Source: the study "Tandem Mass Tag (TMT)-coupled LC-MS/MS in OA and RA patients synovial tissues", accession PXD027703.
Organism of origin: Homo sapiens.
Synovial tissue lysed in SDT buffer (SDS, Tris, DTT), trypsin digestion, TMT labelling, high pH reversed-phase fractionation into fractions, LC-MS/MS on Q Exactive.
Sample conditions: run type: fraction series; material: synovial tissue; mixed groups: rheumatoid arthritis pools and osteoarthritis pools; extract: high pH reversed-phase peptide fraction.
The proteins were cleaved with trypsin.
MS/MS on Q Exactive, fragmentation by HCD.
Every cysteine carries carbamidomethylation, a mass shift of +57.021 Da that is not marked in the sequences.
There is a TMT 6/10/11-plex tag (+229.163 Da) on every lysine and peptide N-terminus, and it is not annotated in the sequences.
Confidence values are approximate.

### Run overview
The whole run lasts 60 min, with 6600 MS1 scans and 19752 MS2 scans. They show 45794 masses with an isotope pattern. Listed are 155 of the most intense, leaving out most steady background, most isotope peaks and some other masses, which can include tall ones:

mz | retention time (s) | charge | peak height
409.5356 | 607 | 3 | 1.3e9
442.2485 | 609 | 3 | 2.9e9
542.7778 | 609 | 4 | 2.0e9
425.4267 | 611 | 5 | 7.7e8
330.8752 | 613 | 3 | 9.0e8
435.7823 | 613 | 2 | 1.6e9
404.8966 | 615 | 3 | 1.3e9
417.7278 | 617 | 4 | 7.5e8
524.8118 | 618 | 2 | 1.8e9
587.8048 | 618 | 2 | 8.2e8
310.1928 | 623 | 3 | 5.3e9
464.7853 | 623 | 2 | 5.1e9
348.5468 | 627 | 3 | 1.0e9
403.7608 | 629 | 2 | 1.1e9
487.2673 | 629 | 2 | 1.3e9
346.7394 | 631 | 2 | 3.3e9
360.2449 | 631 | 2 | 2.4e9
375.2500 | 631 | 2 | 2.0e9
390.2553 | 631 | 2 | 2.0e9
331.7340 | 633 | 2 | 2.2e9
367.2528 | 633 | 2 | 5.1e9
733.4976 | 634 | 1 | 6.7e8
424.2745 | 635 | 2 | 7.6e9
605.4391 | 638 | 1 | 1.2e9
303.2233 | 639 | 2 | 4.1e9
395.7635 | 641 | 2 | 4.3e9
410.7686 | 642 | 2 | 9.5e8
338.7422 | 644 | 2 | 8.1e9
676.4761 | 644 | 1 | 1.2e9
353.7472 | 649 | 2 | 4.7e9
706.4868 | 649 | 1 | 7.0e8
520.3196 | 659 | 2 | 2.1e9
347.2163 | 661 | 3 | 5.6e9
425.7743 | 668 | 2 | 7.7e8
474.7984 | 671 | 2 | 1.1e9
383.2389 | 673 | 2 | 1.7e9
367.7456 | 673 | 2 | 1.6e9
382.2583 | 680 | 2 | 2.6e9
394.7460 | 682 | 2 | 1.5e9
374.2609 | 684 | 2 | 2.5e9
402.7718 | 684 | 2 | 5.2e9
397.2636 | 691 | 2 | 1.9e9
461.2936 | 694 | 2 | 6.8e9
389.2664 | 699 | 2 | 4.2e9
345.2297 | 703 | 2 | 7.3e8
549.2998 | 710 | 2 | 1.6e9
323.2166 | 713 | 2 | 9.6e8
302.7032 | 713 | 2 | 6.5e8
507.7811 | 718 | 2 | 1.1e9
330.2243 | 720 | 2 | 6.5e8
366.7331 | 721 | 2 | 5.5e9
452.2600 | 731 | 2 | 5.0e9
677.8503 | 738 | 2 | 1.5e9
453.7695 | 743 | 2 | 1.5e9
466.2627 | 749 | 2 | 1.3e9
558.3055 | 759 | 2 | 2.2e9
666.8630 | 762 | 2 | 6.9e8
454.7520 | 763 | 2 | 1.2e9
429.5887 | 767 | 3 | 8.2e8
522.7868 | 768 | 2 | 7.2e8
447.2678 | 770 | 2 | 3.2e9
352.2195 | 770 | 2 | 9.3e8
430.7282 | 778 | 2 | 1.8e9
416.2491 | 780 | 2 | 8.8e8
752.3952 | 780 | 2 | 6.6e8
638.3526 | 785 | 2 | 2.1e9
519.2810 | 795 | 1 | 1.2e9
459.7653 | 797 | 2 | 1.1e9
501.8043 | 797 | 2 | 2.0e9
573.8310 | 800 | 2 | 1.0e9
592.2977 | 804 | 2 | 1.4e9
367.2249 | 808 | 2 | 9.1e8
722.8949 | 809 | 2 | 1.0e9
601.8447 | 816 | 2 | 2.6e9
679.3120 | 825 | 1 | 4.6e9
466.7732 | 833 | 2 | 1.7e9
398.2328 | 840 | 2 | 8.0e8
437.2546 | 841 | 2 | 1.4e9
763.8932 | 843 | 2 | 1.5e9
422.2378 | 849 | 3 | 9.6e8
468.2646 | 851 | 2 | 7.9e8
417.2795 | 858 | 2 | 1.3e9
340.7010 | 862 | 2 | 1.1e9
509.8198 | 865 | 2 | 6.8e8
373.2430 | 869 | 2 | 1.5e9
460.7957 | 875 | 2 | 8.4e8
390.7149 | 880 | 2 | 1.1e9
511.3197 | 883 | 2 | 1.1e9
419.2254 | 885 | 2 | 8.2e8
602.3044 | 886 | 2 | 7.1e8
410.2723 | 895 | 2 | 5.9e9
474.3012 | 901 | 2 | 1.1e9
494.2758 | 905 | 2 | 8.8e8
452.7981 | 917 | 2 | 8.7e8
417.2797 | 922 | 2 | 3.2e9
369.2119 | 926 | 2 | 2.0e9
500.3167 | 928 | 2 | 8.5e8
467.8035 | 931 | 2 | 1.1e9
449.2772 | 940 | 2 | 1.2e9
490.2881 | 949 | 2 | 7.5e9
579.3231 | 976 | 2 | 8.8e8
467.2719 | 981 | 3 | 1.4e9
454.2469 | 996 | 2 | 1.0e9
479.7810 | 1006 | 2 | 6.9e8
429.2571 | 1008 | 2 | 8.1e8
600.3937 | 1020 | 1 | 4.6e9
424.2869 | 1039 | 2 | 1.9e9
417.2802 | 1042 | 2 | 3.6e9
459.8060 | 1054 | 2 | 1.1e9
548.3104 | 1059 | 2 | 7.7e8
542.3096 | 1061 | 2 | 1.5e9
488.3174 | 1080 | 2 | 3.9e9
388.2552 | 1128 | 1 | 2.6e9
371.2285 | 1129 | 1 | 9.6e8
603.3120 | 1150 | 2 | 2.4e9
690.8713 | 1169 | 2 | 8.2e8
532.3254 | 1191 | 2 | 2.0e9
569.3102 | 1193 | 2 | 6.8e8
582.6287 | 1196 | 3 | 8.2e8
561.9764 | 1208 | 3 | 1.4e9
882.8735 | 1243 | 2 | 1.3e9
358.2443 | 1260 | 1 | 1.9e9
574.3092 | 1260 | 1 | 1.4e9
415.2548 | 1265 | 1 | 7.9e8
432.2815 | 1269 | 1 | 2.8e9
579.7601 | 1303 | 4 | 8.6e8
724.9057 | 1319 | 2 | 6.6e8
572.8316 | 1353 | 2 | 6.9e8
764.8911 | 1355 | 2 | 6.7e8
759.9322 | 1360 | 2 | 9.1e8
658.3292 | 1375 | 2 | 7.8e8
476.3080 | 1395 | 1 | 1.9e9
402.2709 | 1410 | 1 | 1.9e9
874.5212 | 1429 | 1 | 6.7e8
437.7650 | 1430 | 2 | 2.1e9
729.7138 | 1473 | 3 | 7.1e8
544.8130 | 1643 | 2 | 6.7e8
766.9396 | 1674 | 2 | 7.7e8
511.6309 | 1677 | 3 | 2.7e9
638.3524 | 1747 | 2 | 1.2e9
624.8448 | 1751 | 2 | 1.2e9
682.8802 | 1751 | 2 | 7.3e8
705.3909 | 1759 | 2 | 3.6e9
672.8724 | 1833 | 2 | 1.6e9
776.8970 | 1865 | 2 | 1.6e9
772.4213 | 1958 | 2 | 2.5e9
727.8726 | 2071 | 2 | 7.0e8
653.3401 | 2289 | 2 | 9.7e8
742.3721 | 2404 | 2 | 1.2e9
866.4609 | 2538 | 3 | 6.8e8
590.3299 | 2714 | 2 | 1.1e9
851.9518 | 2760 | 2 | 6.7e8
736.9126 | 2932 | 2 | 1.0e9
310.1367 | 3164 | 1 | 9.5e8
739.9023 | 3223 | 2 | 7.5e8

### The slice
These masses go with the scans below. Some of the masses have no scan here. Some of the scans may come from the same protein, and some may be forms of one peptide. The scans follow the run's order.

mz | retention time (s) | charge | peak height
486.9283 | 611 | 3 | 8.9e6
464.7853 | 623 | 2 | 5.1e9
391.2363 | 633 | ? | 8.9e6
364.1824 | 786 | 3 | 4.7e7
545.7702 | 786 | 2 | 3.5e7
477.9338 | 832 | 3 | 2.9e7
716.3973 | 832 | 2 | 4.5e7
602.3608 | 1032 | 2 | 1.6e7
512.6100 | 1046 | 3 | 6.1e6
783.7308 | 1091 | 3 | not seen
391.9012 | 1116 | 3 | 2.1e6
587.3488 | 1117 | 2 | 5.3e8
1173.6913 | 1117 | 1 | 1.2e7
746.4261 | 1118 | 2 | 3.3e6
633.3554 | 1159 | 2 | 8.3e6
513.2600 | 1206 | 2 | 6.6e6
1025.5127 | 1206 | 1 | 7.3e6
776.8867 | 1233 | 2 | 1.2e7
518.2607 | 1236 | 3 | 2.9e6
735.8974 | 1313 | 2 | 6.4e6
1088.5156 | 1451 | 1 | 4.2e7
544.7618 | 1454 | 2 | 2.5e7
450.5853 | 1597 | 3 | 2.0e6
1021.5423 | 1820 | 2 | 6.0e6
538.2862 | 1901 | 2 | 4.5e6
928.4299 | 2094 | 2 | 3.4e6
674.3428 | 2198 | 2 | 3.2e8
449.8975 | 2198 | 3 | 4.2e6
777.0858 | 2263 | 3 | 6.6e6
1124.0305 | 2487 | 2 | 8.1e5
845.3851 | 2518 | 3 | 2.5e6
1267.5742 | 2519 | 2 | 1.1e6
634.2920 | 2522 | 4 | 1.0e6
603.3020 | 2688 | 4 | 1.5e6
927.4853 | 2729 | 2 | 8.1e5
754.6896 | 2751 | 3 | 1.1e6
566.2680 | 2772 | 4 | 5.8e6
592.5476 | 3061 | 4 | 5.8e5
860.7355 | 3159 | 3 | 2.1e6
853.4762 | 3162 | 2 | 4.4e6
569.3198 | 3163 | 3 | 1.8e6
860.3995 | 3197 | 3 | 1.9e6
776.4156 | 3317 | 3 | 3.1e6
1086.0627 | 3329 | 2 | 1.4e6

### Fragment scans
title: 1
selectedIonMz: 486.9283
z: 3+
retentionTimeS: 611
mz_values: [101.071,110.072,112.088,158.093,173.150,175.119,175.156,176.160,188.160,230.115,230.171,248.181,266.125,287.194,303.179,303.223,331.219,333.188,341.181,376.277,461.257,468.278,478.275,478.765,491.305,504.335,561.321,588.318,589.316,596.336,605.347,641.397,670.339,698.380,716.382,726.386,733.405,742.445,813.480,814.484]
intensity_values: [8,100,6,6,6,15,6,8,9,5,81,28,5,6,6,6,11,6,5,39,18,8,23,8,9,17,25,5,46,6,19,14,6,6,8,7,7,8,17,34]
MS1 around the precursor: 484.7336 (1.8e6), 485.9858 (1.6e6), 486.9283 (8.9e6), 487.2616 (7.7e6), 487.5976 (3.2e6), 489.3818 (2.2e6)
Assignments: 376.277: y1 | 491.305: y2 | 605.347: y3 | 303.179: y3 2+ | 733.405: y4 | 461.257: b3 | 589.316: b4 | 588.318: y3-NH3 | 716.382: y4-NH3 | 561.321: a4 | 266.125: int. QH | 101.071: imm. Q | 110.072: imm. H | 230.171: intact tag
Rank 1: SSGQHQNDK
Estimated confidence: secure
Other contenders: -

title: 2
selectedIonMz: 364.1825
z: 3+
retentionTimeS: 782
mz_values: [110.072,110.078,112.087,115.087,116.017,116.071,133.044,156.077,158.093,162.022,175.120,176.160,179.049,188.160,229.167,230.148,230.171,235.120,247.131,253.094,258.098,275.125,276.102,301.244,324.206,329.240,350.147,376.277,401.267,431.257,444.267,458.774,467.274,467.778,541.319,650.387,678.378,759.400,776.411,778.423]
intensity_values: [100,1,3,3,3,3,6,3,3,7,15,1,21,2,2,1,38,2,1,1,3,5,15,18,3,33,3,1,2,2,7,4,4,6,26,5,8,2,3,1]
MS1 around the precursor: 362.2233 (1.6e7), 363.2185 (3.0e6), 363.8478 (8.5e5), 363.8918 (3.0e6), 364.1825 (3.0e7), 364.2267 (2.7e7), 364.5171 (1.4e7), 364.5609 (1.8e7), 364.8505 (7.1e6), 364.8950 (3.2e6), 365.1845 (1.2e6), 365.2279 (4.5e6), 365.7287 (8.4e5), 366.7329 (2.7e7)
Assignments: 179.049: y1 | 276.102: y2 | 329.240: b1 | 541.319: b3 | 678.378: b4 | 301.244: a1 | 650.387: a4 | 235.120: int. HP | 247.131: int. HH-CO | 253.094: int. DH | 275.125: int. HH | 350.147: int. PDH | 110.072: imm. H | 133.044: imm. C(cam) | 230.171: intact tag
Rank 1: VPDHHPC
Estimated confidence: probable
Other contenders: -

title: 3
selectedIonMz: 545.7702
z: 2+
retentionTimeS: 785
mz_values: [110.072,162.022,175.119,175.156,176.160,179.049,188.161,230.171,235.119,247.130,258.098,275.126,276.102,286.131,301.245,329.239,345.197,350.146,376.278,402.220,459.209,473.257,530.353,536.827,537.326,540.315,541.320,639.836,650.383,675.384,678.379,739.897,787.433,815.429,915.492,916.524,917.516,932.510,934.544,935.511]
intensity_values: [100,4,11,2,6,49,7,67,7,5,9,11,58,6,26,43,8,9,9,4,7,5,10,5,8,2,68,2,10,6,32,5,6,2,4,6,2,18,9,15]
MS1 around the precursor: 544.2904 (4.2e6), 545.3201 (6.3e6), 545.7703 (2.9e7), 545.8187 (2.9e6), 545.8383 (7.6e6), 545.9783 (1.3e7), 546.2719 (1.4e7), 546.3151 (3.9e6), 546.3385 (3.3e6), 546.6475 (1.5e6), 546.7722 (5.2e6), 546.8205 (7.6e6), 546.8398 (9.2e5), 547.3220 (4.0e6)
Same neutral mass as scan 2, at another charge and at about the same time. The peaks in common include that scan's b1, b3, b4, y1 and y2.
Assignments: 179.049: y1 | 276.102: y2 | 329.239: b1 | 541.320: b3 | 678.379: b4 | 301.245: a1 | 650.383: a4 | 235.119: int. HP | 247.130: int. HH-CO | 275.126: int. HH | 350.146: int. PDH | 110.072: imm. H | 230.171: intact tag
Rank 1: VPDHHPC
Estimated confidence: probable
Other contenders: -

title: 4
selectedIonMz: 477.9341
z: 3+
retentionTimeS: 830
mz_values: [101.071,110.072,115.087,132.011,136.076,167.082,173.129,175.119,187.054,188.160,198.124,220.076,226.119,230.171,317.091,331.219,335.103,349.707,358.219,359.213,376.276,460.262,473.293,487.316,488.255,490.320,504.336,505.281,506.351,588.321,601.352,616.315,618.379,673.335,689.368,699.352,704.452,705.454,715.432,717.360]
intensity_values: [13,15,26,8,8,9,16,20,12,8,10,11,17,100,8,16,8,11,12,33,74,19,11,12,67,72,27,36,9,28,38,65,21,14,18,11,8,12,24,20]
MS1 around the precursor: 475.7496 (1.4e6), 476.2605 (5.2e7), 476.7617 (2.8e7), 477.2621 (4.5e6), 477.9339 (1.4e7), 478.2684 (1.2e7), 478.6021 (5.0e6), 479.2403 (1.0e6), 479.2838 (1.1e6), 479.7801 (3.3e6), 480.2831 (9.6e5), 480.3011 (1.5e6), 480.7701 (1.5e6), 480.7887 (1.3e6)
Assignments: 376.276: y1 | 490.320: y2 | 618.379: y3 | 715.432: y4 | 358.219: y4 2+ | 359.213: b1 | 488.255: b2 | 616.315: b3 | 717.360: b4 | 473.293: y2-NH3 | 601.352: y3-NH3 | 349.707: y4-NH3 2+ | 699.352: b4-H2O | 331.219: a1 | 460.262: a2 | 588.321: a3 | 689.368: a4 | 198.124: int. PQ-CO | 226.119: int. PQ | 101.071: imm. Q | 230.171: intact tag
Rank 1: EEQTPQNK
Estimated confidence: secure
Other contenders: -

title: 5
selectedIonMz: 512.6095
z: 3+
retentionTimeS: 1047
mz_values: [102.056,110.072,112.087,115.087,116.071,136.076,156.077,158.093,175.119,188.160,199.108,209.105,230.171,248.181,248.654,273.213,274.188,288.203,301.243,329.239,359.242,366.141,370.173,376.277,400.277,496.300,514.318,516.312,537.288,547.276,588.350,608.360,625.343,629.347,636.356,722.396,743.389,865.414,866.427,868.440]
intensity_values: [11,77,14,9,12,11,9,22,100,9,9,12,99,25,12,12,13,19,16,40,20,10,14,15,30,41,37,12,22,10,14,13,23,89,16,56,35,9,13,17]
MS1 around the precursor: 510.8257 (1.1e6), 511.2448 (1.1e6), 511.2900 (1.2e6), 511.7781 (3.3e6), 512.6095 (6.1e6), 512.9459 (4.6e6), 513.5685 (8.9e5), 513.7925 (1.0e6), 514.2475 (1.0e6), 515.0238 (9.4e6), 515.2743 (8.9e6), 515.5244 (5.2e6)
Assignments: 175.119: y1 | 288.203: y2 | 359.242: y3 | 496.300: y4 | 248.654: y4 2+ | 625.343: y5 | 722.396: y6 | 329.239: b1 | 400.277: b2 | 514.318: b3 | 629.347: b4 | 743.389: b5 | 158.093: y1-NH3 | 301.243: a1 | 209.105: int. HA | 102.056: imm. E | 110.072: imm. H | 112.087: imm. R-NH3 | 230.171: intact tag
Rank 1: VANDNAPEHALR
Estimated confidence: secure
Other contenders: -

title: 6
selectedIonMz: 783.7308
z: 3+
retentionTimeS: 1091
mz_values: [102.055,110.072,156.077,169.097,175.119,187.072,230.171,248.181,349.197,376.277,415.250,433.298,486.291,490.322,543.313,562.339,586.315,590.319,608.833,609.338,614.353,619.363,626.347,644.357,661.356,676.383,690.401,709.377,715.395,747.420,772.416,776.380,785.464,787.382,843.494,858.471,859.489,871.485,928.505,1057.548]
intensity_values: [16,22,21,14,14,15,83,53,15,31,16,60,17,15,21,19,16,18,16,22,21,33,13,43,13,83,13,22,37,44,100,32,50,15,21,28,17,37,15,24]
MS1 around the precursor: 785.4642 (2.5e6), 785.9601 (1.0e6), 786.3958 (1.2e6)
Assignments: 376.277: y1 | 433.298: y2 | 562.339: y3 | 619.363: y4 | 676.383: y5 | 747.420: y6 | 415.250: b3 | 486.291: b4 | 543.313: b5 | 644.357: b6 | 715.395: b7 | 772.416: b8 | 871.485: b9 | 928.505: b10 | 1057.548: b11 | 626.347: b6-H2O | 843.494: a9 | 187.072: int. GE | 102.055: imm. E | 230.171: intact tag
Rank 1: GGAAGTAGVGETGSGDQAGGEGK
Estimated confidence: secure
Other contenders: -

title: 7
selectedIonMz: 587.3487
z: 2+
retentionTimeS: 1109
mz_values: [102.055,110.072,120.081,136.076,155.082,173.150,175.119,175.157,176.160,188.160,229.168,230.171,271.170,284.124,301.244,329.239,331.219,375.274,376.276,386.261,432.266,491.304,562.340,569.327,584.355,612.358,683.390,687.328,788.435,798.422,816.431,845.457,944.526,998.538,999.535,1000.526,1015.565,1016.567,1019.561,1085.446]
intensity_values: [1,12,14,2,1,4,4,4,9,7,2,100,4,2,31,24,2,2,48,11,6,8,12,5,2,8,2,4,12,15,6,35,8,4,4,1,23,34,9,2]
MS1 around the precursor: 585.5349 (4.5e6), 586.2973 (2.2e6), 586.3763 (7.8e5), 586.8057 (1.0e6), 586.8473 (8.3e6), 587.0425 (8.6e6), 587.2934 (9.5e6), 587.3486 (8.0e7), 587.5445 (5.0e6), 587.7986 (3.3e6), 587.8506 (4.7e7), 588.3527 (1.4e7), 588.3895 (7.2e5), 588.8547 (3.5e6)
Assignments: 376.276: y1 | 491.304: y2 | 562.340: y3 | 788.435: y5 | 845.457: y6 | 329.239: b1 | 386.261: b2 | 612.358: b4 | 683.390: b5 | 798.422: b6 | 301.244: a1 | 155.082: int. GP | 284.124: int. GPE | 102.055: imm. E | 230.171: intact tag
Rank 1: VGPEADK
Estimated confidence: secure
Other contenders: -

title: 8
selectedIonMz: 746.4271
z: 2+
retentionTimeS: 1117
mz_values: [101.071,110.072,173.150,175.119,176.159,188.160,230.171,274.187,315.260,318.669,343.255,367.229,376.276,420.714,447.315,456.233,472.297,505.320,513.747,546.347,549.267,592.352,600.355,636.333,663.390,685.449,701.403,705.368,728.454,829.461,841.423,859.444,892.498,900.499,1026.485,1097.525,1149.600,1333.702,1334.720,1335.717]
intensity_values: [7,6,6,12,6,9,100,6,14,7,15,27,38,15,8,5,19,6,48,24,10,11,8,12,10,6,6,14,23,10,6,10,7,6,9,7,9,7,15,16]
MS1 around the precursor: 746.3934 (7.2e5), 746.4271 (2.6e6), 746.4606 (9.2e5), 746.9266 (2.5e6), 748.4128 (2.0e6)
Assignments: 376.276: y1 | 505.320: y2 | 592.352: y3 | 663.390: y4 | 892.498: y6 | 1149.600: y8 | 343.255: b1 | 472.297: b2 | 600.355: b3 | 701.403: b4 | 829.461: b5 | 900.499: b6 | 315.260: a1 | 101.071: imm. Q | 230.171: intact tag
Rank 1: IEQTQASEK
Estimated confidence: secure
Other contenders: -

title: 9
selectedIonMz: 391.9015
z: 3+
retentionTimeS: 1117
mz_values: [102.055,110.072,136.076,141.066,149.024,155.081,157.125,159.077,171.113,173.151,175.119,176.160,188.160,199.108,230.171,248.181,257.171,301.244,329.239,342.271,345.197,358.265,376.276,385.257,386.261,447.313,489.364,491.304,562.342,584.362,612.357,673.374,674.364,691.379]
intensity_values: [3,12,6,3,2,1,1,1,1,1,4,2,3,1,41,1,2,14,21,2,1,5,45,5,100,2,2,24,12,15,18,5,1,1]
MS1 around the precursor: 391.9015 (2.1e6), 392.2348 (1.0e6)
The same neutral mass as scan 7, in a different charge state and at about the same time. Recurring here: that scan's b1, b2, b4, y1, y2 and y3.
Assignments: 376.276: y1 | 491.304: y2 | 562.342: y3 | 691.379: y4 | 329.239: b1 | 386.261: b2 | 612.357: b4 | 673.374: y4-H2O | 674.364: y4-NH3 | 301.244: a1 | 358.265: a2 | 584.362: a4 | 155.081: int. GP | 102.055: imm. E | 230.171: intact tag
Rank 1: VGPEADK
Estimated confidence: secure
Other contenders: -

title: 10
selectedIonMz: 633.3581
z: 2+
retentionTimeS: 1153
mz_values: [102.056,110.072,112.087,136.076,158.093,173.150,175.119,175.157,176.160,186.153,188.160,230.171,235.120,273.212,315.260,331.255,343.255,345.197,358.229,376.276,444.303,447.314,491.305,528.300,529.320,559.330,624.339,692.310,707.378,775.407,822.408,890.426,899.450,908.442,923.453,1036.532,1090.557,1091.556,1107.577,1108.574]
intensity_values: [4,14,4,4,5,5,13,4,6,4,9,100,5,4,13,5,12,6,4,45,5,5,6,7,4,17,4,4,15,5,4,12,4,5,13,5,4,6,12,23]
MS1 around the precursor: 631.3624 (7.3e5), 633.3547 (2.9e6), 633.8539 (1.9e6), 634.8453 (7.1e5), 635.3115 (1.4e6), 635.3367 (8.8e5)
Assignments: 376.276: y1 | 491.305: y2 | 707.378: y4 | 822.408: y5 | 923.453: y6 | 343.255: b1 | 444.303: b2 | 559.330: b3 | 775.407: b5 | 890.426: b6 | 315.260: a1 | 102.056: imm. E | 230.171: intact tag
Rank 1: ITDSEDK
Estimated confidence: probable
Other contenders: -

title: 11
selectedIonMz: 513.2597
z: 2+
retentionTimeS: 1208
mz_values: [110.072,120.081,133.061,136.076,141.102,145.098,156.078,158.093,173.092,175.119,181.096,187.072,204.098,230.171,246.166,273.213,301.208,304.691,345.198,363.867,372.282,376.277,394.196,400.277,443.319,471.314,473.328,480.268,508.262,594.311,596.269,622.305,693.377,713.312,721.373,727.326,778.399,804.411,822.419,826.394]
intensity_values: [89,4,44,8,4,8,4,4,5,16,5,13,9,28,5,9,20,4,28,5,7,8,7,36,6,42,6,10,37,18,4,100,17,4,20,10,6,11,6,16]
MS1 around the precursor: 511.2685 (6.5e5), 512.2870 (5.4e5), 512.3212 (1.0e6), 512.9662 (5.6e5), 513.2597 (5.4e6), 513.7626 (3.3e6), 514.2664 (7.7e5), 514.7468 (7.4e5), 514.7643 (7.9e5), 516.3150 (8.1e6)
Assignments: 133.061: y1 | 204.098: y2 | 345.198: b1 | 508.262: b2 | 622.305: b3 | 721.373: b4 | 822.419: b5 | 187.072: y2-NH3 | 804.411: b5-H2O | 480.268: a2 | 594.311: a3 | 693.377: a4 | 145.098: int. TA-CO | 173.092: int. TA | 136.076: imm. Y | 230.171: intact tag
Rank 1: DYNVTAN
Estimated confidence: secure
Other contenders: -

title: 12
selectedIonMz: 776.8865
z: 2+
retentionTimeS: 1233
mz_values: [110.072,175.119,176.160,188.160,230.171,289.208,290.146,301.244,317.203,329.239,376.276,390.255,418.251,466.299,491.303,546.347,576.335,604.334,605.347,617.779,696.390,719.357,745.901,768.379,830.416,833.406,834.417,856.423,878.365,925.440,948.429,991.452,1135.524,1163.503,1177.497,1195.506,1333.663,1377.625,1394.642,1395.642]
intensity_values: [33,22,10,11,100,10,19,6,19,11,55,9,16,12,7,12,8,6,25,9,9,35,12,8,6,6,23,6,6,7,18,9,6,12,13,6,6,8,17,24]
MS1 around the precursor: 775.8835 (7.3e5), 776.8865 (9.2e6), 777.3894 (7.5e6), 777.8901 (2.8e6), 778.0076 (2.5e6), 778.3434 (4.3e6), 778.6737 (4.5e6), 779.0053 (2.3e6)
Assignments: 376.276: y1 | 491.303: y2 | 605.347: y3 | 834.417: y5 | 1135.524: y7 | 317.203: b1 | 418.251: b2 | 604.334: b3 | 719.357: b4 | 833.406: b5 | 948.429: b6 | 1177.497: b8 | 289.208: a1 | 390.255: a2 | 576.335: a3 | 768.379: p-NH3 2+ | 230.171: intact tag
Rank 1: STWDNDNDK
Estimated confidence: secure
Other contenders: -

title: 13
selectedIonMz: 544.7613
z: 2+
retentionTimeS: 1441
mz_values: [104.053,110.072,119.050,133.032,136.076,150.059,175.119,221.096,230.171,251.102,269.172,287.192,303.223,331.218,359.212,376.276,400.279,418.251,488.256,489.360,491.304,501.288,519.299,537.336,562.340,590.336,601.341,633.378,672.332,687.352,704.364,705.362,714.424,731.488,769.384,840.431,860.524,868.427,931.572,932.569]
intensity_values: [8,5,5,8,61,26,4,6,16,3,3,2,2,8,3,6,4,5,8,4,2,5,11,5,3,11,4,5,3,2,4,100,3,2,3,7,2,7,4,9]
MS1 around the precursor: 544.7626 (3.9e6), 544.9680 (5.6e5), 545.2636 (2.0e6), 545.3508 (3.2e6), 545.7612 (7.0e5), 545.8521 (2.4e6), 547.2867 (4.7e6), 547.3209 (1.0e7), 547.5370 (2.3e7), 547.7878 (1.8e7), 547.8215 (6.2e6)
Assignments: 150.059: y1 | 221.096: y2 | 331.218: b1 | 418.251: b2 | 519.299: b3 | 590.336: b4 | 705.362: b5 | 868.427: b6 | 501.288: b3-H2O | 687.352: b5-H2O | 303.223: a1 | 491.304: a3 | 562.340: a4 | 840.431: a6 | 104.053: imm. M | 136.076: imm. Y | 230.171: intact tag
Rank 1: TSTADYAM
Estimated confidence: secure
Other contenders: -

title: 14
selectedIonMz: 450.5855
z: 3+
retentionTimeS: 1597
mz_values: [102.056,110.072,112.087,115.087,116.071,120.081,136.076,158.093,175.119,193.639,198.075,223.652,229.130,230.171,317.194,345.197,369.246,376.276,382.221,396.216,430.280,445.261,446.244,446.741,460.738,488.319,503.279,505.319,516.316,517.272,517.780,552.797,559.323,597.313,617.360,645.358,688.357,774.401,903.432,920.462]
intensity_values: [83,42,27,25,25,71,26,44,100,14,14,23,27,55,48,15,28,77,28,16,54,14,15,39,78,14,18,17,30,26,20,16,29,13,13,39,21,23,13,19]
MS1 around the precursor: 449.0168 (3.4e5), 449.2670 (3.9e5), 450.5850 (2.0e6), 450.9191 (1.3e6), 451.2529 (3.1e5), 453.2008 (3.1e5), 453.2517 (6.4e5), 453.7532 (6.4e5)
Assignments: 175.119: y1 | 317.194: y3 | 430.280: y4 | 559.323: y5 | 688.357: y6 | 193.639: b1 2+ | 396.216: b4 2+ | 920.462: b5 | 460.738: b5 2+ | 517.272: b6 2+ | 552.797: b7 2+ | 158.093: y1-NH3 | 229.130: y2-NH3 | 516.316: b2-NH3 | 645.358: b3-NH3 | 774.401: b4-NH3 | 903.432: b5-NH3 | 102.056: imm. E | 112.087: imm. R-NH3 | 120.081: imm. F | 230.171: intact tag
Rank 1: RFEEELAAR
Estimated confidence: secure
Other contenders: -

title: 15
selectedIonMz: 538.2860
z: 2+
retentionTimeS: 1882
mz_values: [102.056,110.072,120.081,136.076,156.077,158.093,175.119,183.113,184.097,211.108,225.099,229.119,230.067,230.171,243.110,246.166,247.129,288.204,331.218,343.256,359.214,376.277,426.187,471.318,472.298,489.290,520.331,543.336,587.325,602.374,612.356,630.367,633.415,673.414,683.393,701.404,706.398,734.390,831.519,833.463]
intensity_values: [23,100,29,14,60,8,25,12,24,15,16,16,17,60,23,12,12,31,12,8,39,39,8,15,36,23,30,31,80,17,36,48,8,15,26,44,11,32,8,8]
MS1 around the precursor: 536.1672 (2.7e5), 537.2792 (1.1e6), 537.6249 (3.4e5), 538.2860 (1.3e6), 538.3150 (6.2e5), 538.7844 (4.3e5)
Assignments: 156.077: y1 | 243.110: y2 | 359.214: b1 | 472.298: b2 | 587.325: b3 | 734.390: b4 | 833.463: b5 | 225.099: y2-H2O | 331.218: a1 | 706.398: a4 | 229.119: int. LD | 102.056: imm. E | 110.072: imm. H | 120.081: imm. F | 230.171: intact tag
Rank 1: ELDFVSH
Estimated confidence: secure
Other contenders: -

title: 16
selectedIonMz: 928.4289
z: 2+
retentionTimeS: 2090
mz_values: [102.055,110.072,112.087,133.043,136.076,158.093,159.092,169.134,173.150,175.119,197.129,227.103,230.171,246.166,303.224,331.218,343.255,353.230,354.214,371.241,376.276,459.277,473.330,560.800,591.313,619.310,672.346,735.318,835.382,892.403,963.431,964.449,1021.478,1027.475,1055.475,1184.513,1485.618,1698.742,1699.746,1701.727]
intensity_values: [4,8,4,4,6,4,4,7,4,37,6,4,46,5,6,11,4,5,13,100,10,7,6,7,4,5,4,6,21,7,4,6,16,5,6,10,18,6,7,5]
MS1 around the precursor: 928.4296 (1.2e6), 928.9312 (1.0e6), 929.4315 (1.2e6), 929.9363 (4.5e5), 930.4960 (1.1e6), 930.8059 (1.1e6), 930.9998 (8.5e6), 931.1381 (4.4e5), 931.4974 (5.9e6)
Assignments: 175.119: y1 | 371.241: y3 | 672.346: y5 | 964.449: y7 | 1021.478: y8 | 331.218: b1 | 459.277: b2 | 619.310: b3 | 835.382: b5 | 892.403: b6 | 1055.475: b7 | 1184.513: b8 | 1485.618: b10 | 158.093: y1-NH3 | 353.230: y3-H2O | 354.214: y3-NH3 | 303.224: a1 | 591.313: a3 | 1027.475: a7 | 169.134: int. PV-CO | 197.129: int. PV | 102.055: imm. E | 112.087: imm. R-NH3 | 133.043: imm. C(cam) | 136.076: imm. Y | 159.092: imm. W | 230.171: intact tag
Rank 1: TQCTDGYEWDPVR
Estimated confidence: secure
Other contenders: -

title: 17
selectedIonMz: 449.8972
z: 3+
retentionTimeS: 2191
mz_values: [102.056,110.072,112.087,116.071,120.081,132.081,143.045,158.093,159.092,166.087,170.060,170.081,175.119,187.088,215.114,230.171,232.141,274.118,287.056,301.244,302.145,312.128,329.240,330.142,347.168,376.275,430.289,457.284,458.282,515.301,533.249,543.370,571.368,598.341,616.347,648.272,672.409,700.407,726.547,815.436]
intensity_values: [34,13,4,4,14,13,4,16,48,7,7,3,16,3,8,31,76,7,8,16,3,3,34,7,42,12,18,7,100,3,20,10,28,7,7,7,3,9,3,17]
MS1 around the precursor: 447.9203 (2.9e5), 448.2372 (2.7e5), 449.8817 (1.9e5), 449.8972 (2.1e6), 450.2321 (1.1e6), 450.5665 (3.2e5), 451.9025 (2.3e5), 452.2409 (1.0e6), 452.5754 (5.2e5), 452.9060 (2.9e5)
Assignments: 175.119: y1 | 232.141: y2 | 347.168: y3 | 533.249: y4 | 648.272: y5 | 329.240: b1 | 458.282: b2 | 571.368: b3 | 700.407: b4 | 815.436: b5 | 158.093: y1-NH3 | 215.114: y2-NH3 | 330.142: y3-NH3 | 301.244: a1 | 430.289: a2 | 543.370: a3 | 102.056: imm. E | 112.087: imm. R-NH3 | 159.092: imm. W | 230.171: intact tag
Rank 1: VELEDWN(deam)GR
Estimated confidence: secure
Other contenders: -

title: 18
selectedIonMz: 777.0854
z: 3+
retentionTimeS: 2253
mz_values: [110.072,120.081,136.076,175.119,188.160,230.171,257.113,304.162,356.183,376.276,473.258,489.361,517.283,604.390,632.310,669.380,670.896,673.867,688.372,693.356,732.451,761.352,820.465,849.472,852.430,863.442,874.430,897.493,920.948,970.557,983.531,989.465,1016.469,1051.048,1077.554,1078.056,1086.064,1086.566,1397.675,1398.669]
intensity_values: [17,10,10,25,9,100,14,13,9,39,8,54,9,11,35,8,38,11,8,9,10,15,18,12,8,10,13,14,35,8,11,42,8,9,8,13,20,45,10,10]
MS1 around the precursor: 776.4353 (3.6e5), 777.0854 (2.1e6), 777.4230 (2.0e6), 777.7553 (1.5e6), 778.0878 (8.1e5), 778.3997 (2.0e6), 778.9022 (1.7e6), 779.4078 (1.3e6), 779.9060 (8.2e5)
Assignments: 376.276: y1 | 489.361: y2 | 604.390: y3 | 820.465: y5 | 983.531: y6 | 670.896: y7 2+ | 849.472: y10 2+ | 517.283: b3 | 632.310: b4 | 761.352: b5 | 874.430: b6 | 989.465: b7 | 673.867: b8 2+ | 863.442: b11 2+ | 920.948: b12 2+ | 136.076: imm. Y | 230.171: intact tag
Rank 1: GTEDELDKYSEDLK
Estimated confidence: secure
Other contenders: -

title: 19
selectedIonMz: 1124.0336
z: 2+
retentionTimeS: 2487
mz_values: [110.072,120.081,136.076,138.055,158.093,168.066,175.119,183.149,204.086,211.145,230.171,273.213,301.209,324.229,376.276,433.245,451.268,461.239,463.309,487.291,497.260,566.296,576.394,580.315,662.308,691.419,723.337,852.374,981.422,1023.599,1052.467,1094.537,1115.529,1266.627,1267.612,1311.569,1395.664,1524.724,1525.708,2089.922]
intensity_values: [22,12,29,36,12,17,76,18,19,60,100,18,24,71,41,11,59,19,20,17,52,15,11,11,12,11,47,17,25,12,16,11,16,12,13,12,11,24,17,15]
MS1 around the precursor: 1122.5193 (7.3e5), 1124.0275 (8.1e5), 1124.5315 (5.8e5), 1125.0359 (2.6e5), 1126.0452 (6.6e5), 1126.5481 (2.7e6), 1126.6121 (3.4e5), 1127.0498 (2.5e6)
Assignments: 175.119: y1 | 451.268: y3 | 566.296: y4 | 1094.537: y9 | 1266.627: y11 | 1395.664: y12 | 1524.724: y13 | 301.209: b1 | 461.239: b2 | 723.337: b4 | 852.374: b5 | 981.422: b6 | 1052.467: b7 | 1311.569: b10 | 158.093: y1-NH3 | 273.213: a1 | 433.245: a2 | 580.315: a3 | 1115.529: p-NH3 2+ | 120.081: imm. F | 136.076: imm. Y | 230.171: intact tag
Rank 1: ACFDEEATGTIQEDYLR
Estimated confidence: secure
Other contenders: -

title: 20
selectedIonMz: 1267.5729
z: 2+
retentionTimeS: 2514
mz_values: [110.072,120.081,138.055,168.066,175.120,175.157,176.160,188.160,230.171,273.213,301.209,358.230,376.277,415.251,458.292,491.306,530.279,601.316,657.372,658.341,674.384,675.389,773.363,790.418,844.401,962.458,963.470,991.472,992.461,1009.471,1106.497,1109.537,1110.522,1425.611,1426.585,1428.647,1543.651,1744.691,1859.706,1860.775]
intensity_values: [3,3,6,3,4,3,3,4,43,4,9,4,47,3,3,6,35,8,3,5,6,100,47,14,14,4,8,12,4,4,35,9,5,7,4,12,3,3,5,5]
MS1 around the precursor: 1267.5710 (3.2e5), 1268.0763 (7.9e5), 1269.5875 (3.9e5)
Assignments: 376.277: y1 | 491.306: y2 | 675.389: y4 | 790.418: y5 | 962.458: y7 | 1109.537: y8 | 1428.647: y11 | 301.209: b1 | 358.230: b2 | 415.251: b3 | 530.279: b4 | 601.316: b5 | 658.341: b6 | 773.363: b7 | 844.401: b8 | 991.472: b9 | 1106.497: b10 | 1425.611: b13 | 657.372: y4-H2O | 273.213: a1 | 963.470: a9 | 120.081: imm. F | 230.171: intact tag
Rank 1: AGGDAGDAFDGFDFGDDPSDK
Estimated confidence: secure
Other contenders: -

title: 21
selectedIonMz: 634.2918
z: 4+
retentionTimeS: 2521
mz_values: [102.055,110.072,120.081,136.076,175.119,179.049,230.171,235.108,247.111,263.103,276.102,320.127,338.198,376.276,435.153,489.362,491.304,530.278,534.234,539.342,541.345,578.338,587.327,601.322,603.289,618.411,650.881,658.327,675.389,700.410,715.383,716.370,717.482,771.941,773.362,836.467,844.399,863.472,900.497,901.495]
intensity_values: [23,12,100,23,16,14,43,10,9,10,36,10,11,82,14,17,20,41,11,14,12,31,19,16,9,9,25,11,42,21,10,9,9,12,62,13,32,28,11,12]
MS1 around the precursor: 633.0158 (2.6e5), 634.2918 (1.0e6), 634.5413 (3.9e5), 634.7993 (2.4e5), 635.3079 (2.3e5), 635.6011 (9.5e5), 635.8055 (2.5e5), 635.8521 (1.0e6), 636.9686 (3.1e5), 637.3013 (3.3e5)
Same neutral mass as scan 20, at another charge and at about the same time. Shared peaks include scan 20's b4, b5, b7, b8, y1, y2 and y4.
Assignments: 376.276: y1 | 491.304: y2 | 578.338: y3 | 675.389: y4 | 338.198: y4 2+ | 530.278: b4 | 601.322: b5 | 773.362: b7 | 844.399: b8 | 235.108: int. FD-CO | 263.103: int. FD | 320.127: int. FDG | 435.153: int. DGFD | 120.081: imm. F | 230.171: intact tag
Rank 1: AGGDAGDAFDGFDFGDDPSDK
Estimated confidence: probable
Other contenders: -

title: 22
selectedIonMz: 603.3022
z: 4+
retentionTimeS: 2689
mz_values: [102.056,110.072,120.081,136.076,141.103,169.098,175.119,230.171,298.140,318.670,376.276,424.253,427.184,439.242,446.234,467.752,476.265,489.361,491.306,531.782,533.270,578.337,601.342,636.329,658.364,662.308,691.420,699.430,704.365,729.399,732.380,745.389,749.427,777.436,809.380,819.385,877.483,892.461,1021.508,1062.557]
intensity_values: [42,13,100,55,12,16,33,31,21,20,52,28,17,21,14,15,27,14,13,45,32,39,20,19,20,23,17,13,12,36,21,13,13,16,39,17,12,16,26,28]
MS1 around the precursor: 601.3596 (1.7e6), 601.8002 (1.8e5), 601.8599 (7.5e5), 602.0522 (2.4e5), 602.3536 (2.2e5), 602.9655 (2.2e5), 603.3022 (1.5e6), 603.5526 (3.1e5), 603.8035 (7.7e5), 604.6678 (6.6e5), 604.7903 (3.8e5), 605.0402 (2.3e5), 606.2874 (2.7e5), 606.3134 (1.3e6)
Assignments: 175.119: y1 | 446.234: y4 | 533.270: y5 | 662.308: y6 | 809.380: y7 | 424.253: b2 | 636.329: b4 | 318.670: b4 2+ | 877.483: b6 | 439.242: b6 2+ | 467.752: b7 2+ | 1062.557: b8 | 531.782: b8 2+ | 141.103: int. PA-CO | 169.098: int. PA | 298.140: int. PAE | 427.184: int. PAEE | 102.056: imm. E | 110.072: imm. H | 120.081: imm. F | 230.171: intact tag
Rank 1: GHPDLQGQPAEEIFESVGDR
Estimated confidence: secure
Other contenders: -

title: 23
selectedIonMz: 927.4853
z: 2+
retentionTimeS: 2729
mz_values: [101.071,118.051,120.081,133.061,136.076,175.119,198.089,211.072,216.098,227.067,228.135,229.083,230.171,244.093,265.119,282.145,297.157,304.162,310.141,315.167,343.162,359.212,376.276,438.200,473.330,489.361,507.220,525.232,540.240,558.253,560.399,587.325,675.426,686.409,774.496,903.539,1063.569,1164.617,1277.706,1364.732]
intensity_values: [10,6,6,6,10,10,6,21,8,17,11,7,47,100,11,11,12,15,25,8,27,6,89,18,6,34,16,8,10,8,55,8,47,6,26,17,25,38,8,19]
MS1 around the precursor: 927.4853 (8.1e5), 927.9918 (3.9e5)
Assignments: 175.119: y1 | 304.162: y2 | 1164.617: b9 | 230.171: intact tag
Rank 1: DAPPPTRAETREER
Estimated confidence: outside chance
Other contenders: EIDSELEAMTEK as its M+1 isotope (outside chance)
Another sequence also explains some of the peaks.

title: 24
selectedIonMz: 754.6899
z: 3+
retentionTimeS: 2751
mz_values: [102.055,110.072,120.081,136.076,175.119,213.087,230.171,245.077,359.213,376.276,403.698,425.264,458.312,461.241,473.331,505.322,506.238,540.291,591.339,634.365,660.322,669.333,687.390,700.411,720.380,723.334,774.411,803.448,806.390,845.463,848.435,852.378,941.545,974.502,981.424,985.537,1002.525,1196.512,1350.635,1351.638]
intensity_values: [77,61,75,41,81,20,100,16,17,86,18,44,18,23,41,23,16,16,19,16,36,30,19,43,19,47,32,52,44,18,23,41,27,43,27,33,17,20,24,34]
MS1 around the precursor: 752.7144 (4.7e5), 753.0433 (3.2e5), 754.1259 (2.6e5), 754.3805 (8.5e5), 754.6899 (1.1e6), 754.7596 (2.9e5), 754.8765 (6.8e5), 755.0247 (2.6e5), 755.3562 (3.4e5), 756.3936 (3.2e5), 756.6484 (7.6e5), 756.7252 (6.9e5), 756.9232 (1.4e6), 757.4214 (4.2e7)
Assignments: 175.119: y1 | 425.264: y3 | 540.291: y4 | 669.333: y5 | 806.390: y6 | 403.698: y6 2+ | 461.241: b2 | 723.334: b4 | 852.378: b5 | 981.424: b6 | 1196.512: b9 | 102.055: imm. E | 110.072: imm. H | 120.081: imm. F | 230.171: intact tag
Rank 1: ACFDEEASGFIHEDHLR
Estimated confidence: secure
Other contenders: -

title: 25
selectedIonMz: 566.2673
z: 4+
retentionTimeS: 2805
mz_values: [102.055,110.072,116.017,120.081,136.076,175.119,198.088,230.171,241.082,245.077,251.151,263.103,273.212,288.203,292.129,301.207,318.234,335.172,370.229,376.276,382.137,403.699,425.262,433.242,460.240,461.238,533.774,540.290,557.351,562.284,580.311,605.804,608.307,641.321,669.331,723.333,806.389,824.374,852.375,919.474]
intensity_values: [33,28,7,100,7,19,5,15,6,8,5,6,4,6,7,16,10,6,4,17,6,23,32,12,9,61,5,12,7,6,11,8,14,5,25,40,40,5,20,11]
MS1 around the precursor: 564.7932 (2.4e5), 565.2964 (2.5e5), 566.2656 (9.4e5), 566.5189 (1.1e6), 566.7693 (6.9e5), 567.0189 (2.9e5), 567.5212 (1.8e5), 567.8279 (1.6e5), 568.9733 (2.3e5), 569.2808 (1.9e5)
The same neutral mass as scan 24, in a different charge state. The peaks in common include scan 24's b4, b5, y1, y3, y4, y5, y6 and y6 2+.
Assignments: 175.119: y1 | 288.203: y2 | 425.262: y3 | 540.290: y4 | 669.331: y5 | 335.172: y5 2+ | 806.389: y6 | 403.699: y6 2+ | 919.474: y7 | 460.240: y7 2+ | 533.774: y8 2+ | 562.284: y9 2+ | 605.804: y10 2+ | 641.321: y11 2+ | 301.207: b1 | 461.238: b2 | 608.307: b3 | 723.333: b4 | 852.375: b5 | 273.212: a1 | 433.242: a2 | 580.311: a3 | 245.077: int. DE | 251.151: int. IH | 263.103: int. FD | 292.129: int. SGF | 382.137: int. HED | 102.055: imm. E | 110.072: imm. H | 120.081: imm. F | 230.171: intact tag
Rank 1: ACFDEEASGFIHEDHLR
Estimated confidence: secure
Other contenders: -

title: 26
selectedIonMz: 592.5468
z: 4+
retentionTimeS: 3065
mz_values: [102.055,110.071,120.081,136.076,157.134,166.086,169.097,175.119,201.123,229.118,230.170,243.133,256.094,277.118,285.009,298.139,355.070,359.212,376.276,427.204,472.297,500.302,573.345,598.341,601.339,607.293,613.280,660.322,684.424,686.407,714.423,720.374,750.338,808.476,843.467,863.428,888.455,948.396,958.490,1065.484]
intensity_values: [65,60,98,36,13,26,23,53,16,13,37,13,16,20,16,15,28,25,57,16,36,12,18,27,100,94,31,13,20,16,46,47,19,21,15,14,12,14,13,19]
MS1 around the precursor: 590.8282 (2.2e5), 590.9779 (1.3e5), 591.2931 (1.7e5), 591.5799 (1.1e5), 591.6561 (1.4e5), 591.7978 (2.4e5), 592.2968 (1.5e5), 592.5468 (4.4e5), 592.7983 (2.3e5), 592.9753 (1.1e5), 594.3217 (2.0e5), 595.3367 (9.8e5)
Assignments: 175.119: y1 | 427.204: y3 | 613.280: y4 | 750.338: y5 | 863.428: y6 | 1065.484: y8 | 359.212: b1 | 472.297: b2 | 601.339: b3 | 714.423: b4 | 843.467: b5 | 958.490: b6 | 298.139: y4-H2O 2+ | 573.345: a3 | 102.055: imm. E | 110.071: imm. H | 230.170: intact tag
Rank 1: ELELEDSAALSDLHWHDR as its M+2 isotope
Estimated confidence: secure
Other contenders: -

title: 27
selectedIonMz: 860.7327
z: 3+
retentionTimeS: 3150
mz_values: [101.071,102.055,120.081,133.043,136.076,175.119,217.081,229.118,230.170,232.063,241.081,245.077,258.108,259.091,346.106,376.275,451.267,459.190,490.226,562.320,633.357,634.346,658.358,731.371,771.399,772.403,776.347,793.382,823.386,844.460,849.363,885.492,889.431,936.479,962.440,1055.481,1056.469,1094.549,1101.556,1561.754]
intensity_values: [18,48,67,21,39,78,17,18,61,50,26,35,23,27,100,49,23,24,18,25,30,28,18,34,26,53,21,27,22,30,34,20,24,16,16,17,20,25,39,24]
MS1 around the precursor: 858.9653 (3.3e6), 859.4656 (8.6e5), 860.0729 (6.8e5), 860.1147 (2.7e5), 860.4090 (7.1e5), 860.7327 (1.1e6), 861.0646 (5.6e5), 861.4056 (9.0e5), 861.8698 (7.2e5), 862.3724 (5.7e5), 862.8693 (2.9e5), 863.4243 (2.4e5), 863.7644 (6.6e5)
Assignments: 175.119: y1 | 451.267: y3 | 936.479: y7 | 1094.549: y9 | 562.320: b3 | 633.357: b4 | 793.382: b5 | 1055.481: b7 | 101.071: imm. Q | 102.055: imm. E | 120.081: imm. F | 133.043: imm. C(cam) | 136.076: imm. Y | 230.170: intact tag
Rank 1: NAFACFDEEATGTIQEDYLR as its M+1 isotope
Estimated confidence: uncertain
Other contenders: -

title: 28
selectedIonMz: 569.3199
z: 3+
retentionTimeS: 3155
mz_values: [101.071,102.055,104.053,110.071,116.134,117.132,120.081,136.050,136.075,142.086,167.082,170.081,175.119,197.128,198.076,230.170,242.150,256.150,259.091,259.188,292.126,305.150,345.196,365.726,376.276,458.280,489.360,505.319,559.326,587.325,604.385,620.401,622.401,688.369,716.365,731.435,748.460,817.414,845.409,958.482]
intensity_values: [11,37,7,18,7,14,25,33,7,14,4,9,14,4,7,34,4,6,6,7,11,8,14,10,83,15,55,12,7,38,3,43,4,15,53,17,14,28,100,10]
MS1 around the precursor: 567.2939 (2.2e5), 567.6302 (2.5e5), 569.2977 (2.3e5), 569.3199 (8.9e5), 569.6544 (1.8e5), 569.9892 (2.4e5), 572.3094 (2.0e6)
Assignments: 376.276: y1 | 489.360: y2 | 620.401: y3 | 748.460: y4 | 345.196: b1 | 458.280: b2 | 587.325: b3 | 716.365: b4 | 845.409: b5 | 731.435: y4-NH3 | 559.326: a3 | 688.369: a4 | 817.414: a5 | 242.150: int. IQ | 259.091: int. EE | 101.071: imm. Q | 102.055: imm. E | 104.053: imm. M | 230.170: intact tag
Rank 1: DLEEEIQMLK
Estimated confidence: secure
Other contenders: -

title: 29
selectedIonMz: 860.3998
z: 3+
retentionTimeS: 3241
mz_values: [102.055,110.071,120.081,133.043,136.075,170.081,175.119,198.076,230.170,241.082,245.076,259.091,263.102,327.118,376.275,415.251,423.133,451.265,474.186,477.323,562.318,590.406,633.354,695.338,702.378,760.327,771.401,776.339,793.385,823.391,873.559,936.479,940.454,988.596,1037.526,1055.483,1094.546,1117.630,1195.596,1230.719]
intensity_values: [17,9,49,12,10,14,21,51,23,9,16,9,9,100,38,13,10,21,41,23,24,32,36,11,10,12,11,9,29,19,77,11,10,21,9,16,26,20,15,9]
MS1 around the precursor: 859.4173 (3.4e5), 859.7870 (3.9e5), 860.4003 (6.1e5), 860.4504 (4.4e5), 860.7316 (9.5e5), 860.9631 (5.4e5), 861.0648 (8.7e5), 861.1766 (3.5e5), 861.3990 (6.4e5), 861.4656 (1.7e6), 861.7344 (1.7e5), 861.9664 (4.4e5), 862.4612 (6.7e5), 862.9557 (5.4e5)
Relative to scan 19, this peptide measures about 332.12 Da heavier. Recurring here: scan 19's y1, y3 and y9. Moved by the same mass: that scan's b4 to 1055.483 (b7 here).
Assignments: 175.119: y1 | 451.265: y3 | 695.338: y5 | 823.391: y6 | 936.479: y7 | 1037.526: y8 | 1094.546: y9 | 1195.596: y10 | 415.251: b2 | 562.318: b3 | 633.354: b4 | 793.385: b5 | 940.454: b6 | 1055.483: b7 | 423.133: int. CFD | 102.055: imm. E | 120.081: imm. F | 133.043: imm. C(cam) | 136.075: imm. Y | 230.170: intact tag
Rank 1: NAFACFDEEATGTIQEDYLR
Estimated confidence: probable
Other contenders: -

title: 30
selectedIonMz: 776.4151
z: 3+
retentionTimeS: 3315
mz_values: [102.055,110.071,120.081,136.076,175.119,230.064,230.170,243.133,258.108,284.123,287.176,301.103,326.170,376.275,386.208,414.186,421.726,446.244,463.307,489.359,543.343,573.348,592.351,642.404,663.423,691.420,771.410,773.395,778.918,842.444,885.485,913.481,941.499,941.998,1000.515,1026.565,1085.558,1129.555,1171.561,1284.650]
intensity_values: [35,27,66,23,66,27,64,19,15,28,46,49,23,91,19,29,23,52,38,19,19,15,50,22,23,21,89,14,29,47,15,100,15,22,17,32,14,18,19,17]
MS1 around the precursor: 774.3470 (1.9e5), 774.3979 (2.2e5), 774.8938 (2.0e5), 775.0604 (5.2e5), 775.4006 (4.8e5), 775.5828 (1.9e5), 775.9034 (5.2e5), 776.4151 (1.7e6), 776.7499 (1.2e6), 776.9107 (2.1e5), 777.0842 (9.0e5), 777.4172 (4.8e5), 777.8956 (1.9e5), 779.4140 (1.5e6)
Assignments: 175.119: y1 | 573.348: y4 | 287.176: y4 2+ | 778.918: y13 2+ | 941.499: y16 2+ | 446.244: b2 | 771.410: b5 | 842.444: b6 | 913.481: b7 | 1026.565: b8 | 1171.561: y9-NH3 | 1284.650: y10-NH3 | 885.485: a7 | 258.108: int. DAA | 326.170: int. PLD | 102.055: imm. E | 230.170: intact tag | 941.998: y16 2+ isotope
Rank 1: SEPLDAAIIEEELDELRR
Estimated confidence: probable
Other contenders: -

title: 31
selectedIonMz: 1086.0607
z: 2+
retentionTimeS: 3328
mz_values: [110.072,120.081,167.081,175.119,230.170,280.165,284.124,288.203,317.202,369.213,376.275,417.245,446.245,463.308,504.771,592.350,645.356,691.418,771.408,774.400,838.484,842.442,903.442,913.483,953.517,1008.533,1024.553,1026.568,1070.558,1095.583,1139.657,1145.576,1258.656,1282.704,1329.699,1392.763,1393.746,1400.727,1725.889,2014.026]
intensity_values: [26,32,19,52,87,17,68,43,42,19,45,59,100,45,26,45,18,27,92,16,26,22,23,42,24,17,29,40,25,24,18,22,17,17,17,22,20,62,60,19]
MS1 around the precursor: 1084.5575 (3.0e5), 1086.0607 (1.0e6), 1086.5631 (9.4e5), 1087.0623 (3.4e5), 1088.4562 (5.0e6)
Relative to scan 30, this peptide measures about 156.12 Da lighter. Shared peaks include scan 30's b2, b5, b6, b7, b8 and y1.
Assignments: 175.119: y1 | 288.203: y2 | 417.245: y3 | 645.356: y5 | 774.400: y6 | 903.442: y7 | 1145.576: y9 | 1258.656: y10 | 1329.699: y11 | 1400.727: y12 | 1725.889: y15 | 317.202: b1 | 446.245: b2 | 771.408: b5 | 842.442: b6 | 913.483: b7 | 1026.568: b8 | 1139.657: b9 | 230.170: intact tag
Rank 1: SEPLDAAIIEEELDELR
Estimated confidence: probable
Other contenders: -

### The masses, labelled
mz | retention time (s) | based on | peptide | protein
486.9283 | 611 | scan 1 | SSGQHQNDK | BSG
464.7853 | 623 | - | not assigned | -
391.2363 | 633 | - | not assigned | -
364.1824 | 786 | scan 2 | VPDHHPC | CCT2
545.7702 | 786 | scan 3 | VPDHHPC | CCT2
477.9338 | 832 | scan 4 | EEQTPQNK | LDHA
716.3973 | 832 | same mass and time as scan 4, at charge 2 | EEQTPQNK | LDHA
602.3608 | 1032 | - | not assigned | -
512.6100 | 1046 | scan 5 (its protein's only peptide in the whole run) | VANDNAPEHALR | LAMTOR3 (rests on one peptide)
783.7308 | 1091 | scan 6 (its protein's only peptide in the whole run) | GGAAGTAGVGETGSGDQAGGEGK | MYOZ1 (rests on one peptide)
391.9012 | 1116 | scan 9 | VGPEADK | FGG
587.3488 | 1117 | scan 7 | VGPEADK | FGG
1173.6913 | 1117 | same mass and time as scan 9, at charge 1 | VGPEADK | FGG
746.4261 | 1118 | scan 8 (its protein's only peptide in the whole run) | IEQTQASEK | LAMA4 (rests on one peptide)
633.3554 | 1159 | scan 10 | ITDSEDK | BSG
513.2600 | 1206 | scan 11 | DYNVTAN | LDHA
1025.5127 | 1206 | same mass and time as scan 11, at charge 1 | DYNVTAN | LDHA
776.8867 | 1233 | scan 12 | STWDNDNDK | FGG
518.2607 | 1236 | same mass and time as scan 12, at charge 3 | STWDNDNDK | FGG
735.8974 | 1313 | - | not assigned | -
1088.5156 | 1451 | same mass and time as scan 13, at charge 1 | TSTADYAM | FGG
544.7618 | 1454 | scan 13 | TSTADYAM | FGG
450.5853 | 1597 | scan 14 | RFEEELAAR | NUCB1
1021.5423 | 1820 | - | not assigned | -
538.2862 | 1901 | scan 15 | ELDFVSH | NUCB1
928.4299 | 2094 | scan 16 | TQCTDGYEWDPVR | EFEMP1
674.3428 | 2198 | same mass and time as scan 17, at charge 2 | VELEDWN(deam)GR | FGG
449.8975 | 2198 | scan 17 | VELEDWN(deam)GR | FGG
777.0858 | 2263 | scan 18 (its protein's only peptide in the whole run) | GTEDELDKYSEDLK | TPM4 (rests on one peptide)
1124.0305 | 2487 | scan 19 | ACFDEEATGTIQEDYLR | MYL12A (or a close relative)
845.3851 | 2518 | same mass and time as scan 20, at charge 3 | AGGDAGDAFDGFDFGDDPSDK | FGG
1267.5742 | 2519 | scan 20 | AGGDAGDAFDGFDFGDDPSDK | FGG
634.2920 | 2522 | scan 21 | AGGDAGDAFDGFDFGDDPSDK | FGG
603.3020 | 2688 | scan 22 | GHPDLQGQPAEEIFESVGDR | LMAN1
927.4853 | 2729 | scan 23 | DAPPPTRAETREER (only a guess) | -
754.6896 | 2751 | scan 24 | ACFDEEASGFIHEDHLR | MYL9
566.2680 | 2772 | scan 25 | ACFDEEASGFIHEDHLR | MYL9
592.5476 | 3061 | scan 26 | ELELEDSAALSDLHWHDR as its M+2 isotope | SYNE1
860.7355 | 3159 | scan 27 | NAFACFDEEATGTIQEDYLR as its M+1 isotope (uncertain) | MYL12A (or a close relative), if the peptide is right
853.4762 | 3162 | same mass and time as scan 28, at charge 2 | DLEEEIQMLK | ERC1
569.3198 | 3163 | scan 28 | DLEEEIQMLK | ERC1
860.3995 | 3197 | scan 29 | NAFACFDEEATGTIQEDYLR | MYL12A (or a close relative)
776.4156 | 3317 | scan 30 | SEPLDAAIIEEELDELRR | SYNE1
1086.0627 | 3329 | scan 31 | SEPLDAAIIEEELDELR | SYNE1

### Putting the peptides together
- Scans 1 and 10: 2 peptides of Basigin (BSG, P35613). These scans cover residues 258-264 and 367-375 of its 385 residues.
- Scans 4 and 11: 2 peptides of L-lactate dehydrogenase A chain (LDHA, P00338). These scans cover residues 15-22 and 82-88 of its 332 residues.
- Scans 7, 9, 12, 13, 17, 20 and 21: 5 peptides of Fibrinogen gamma chain (FGG, P02679). These scans cover residues 274-290, 293-299, 308-328 and 339-347 of its 453 residues.
- Scans 14 and 15: 2 peptides of Nucleobindin-1 (NUCB1, Q02818). These scans cover residues 88-94 and 349-357 of its 461 residues.
- Scans 19 and 29: 2 peptides of Myosin regulatory light chain 12A (MYL12A, P19105). These scans cover residues 104-123 of its 171 residues. Each could also come from a close relative. Scan 27 may belong here too.
- Scans 26, 30 and 31: 3 peptides of Nesprin-1 (SYNE1, Q8NF91). These scans cover residues 8177-8194 and 8226-8243 of its 8797 residues.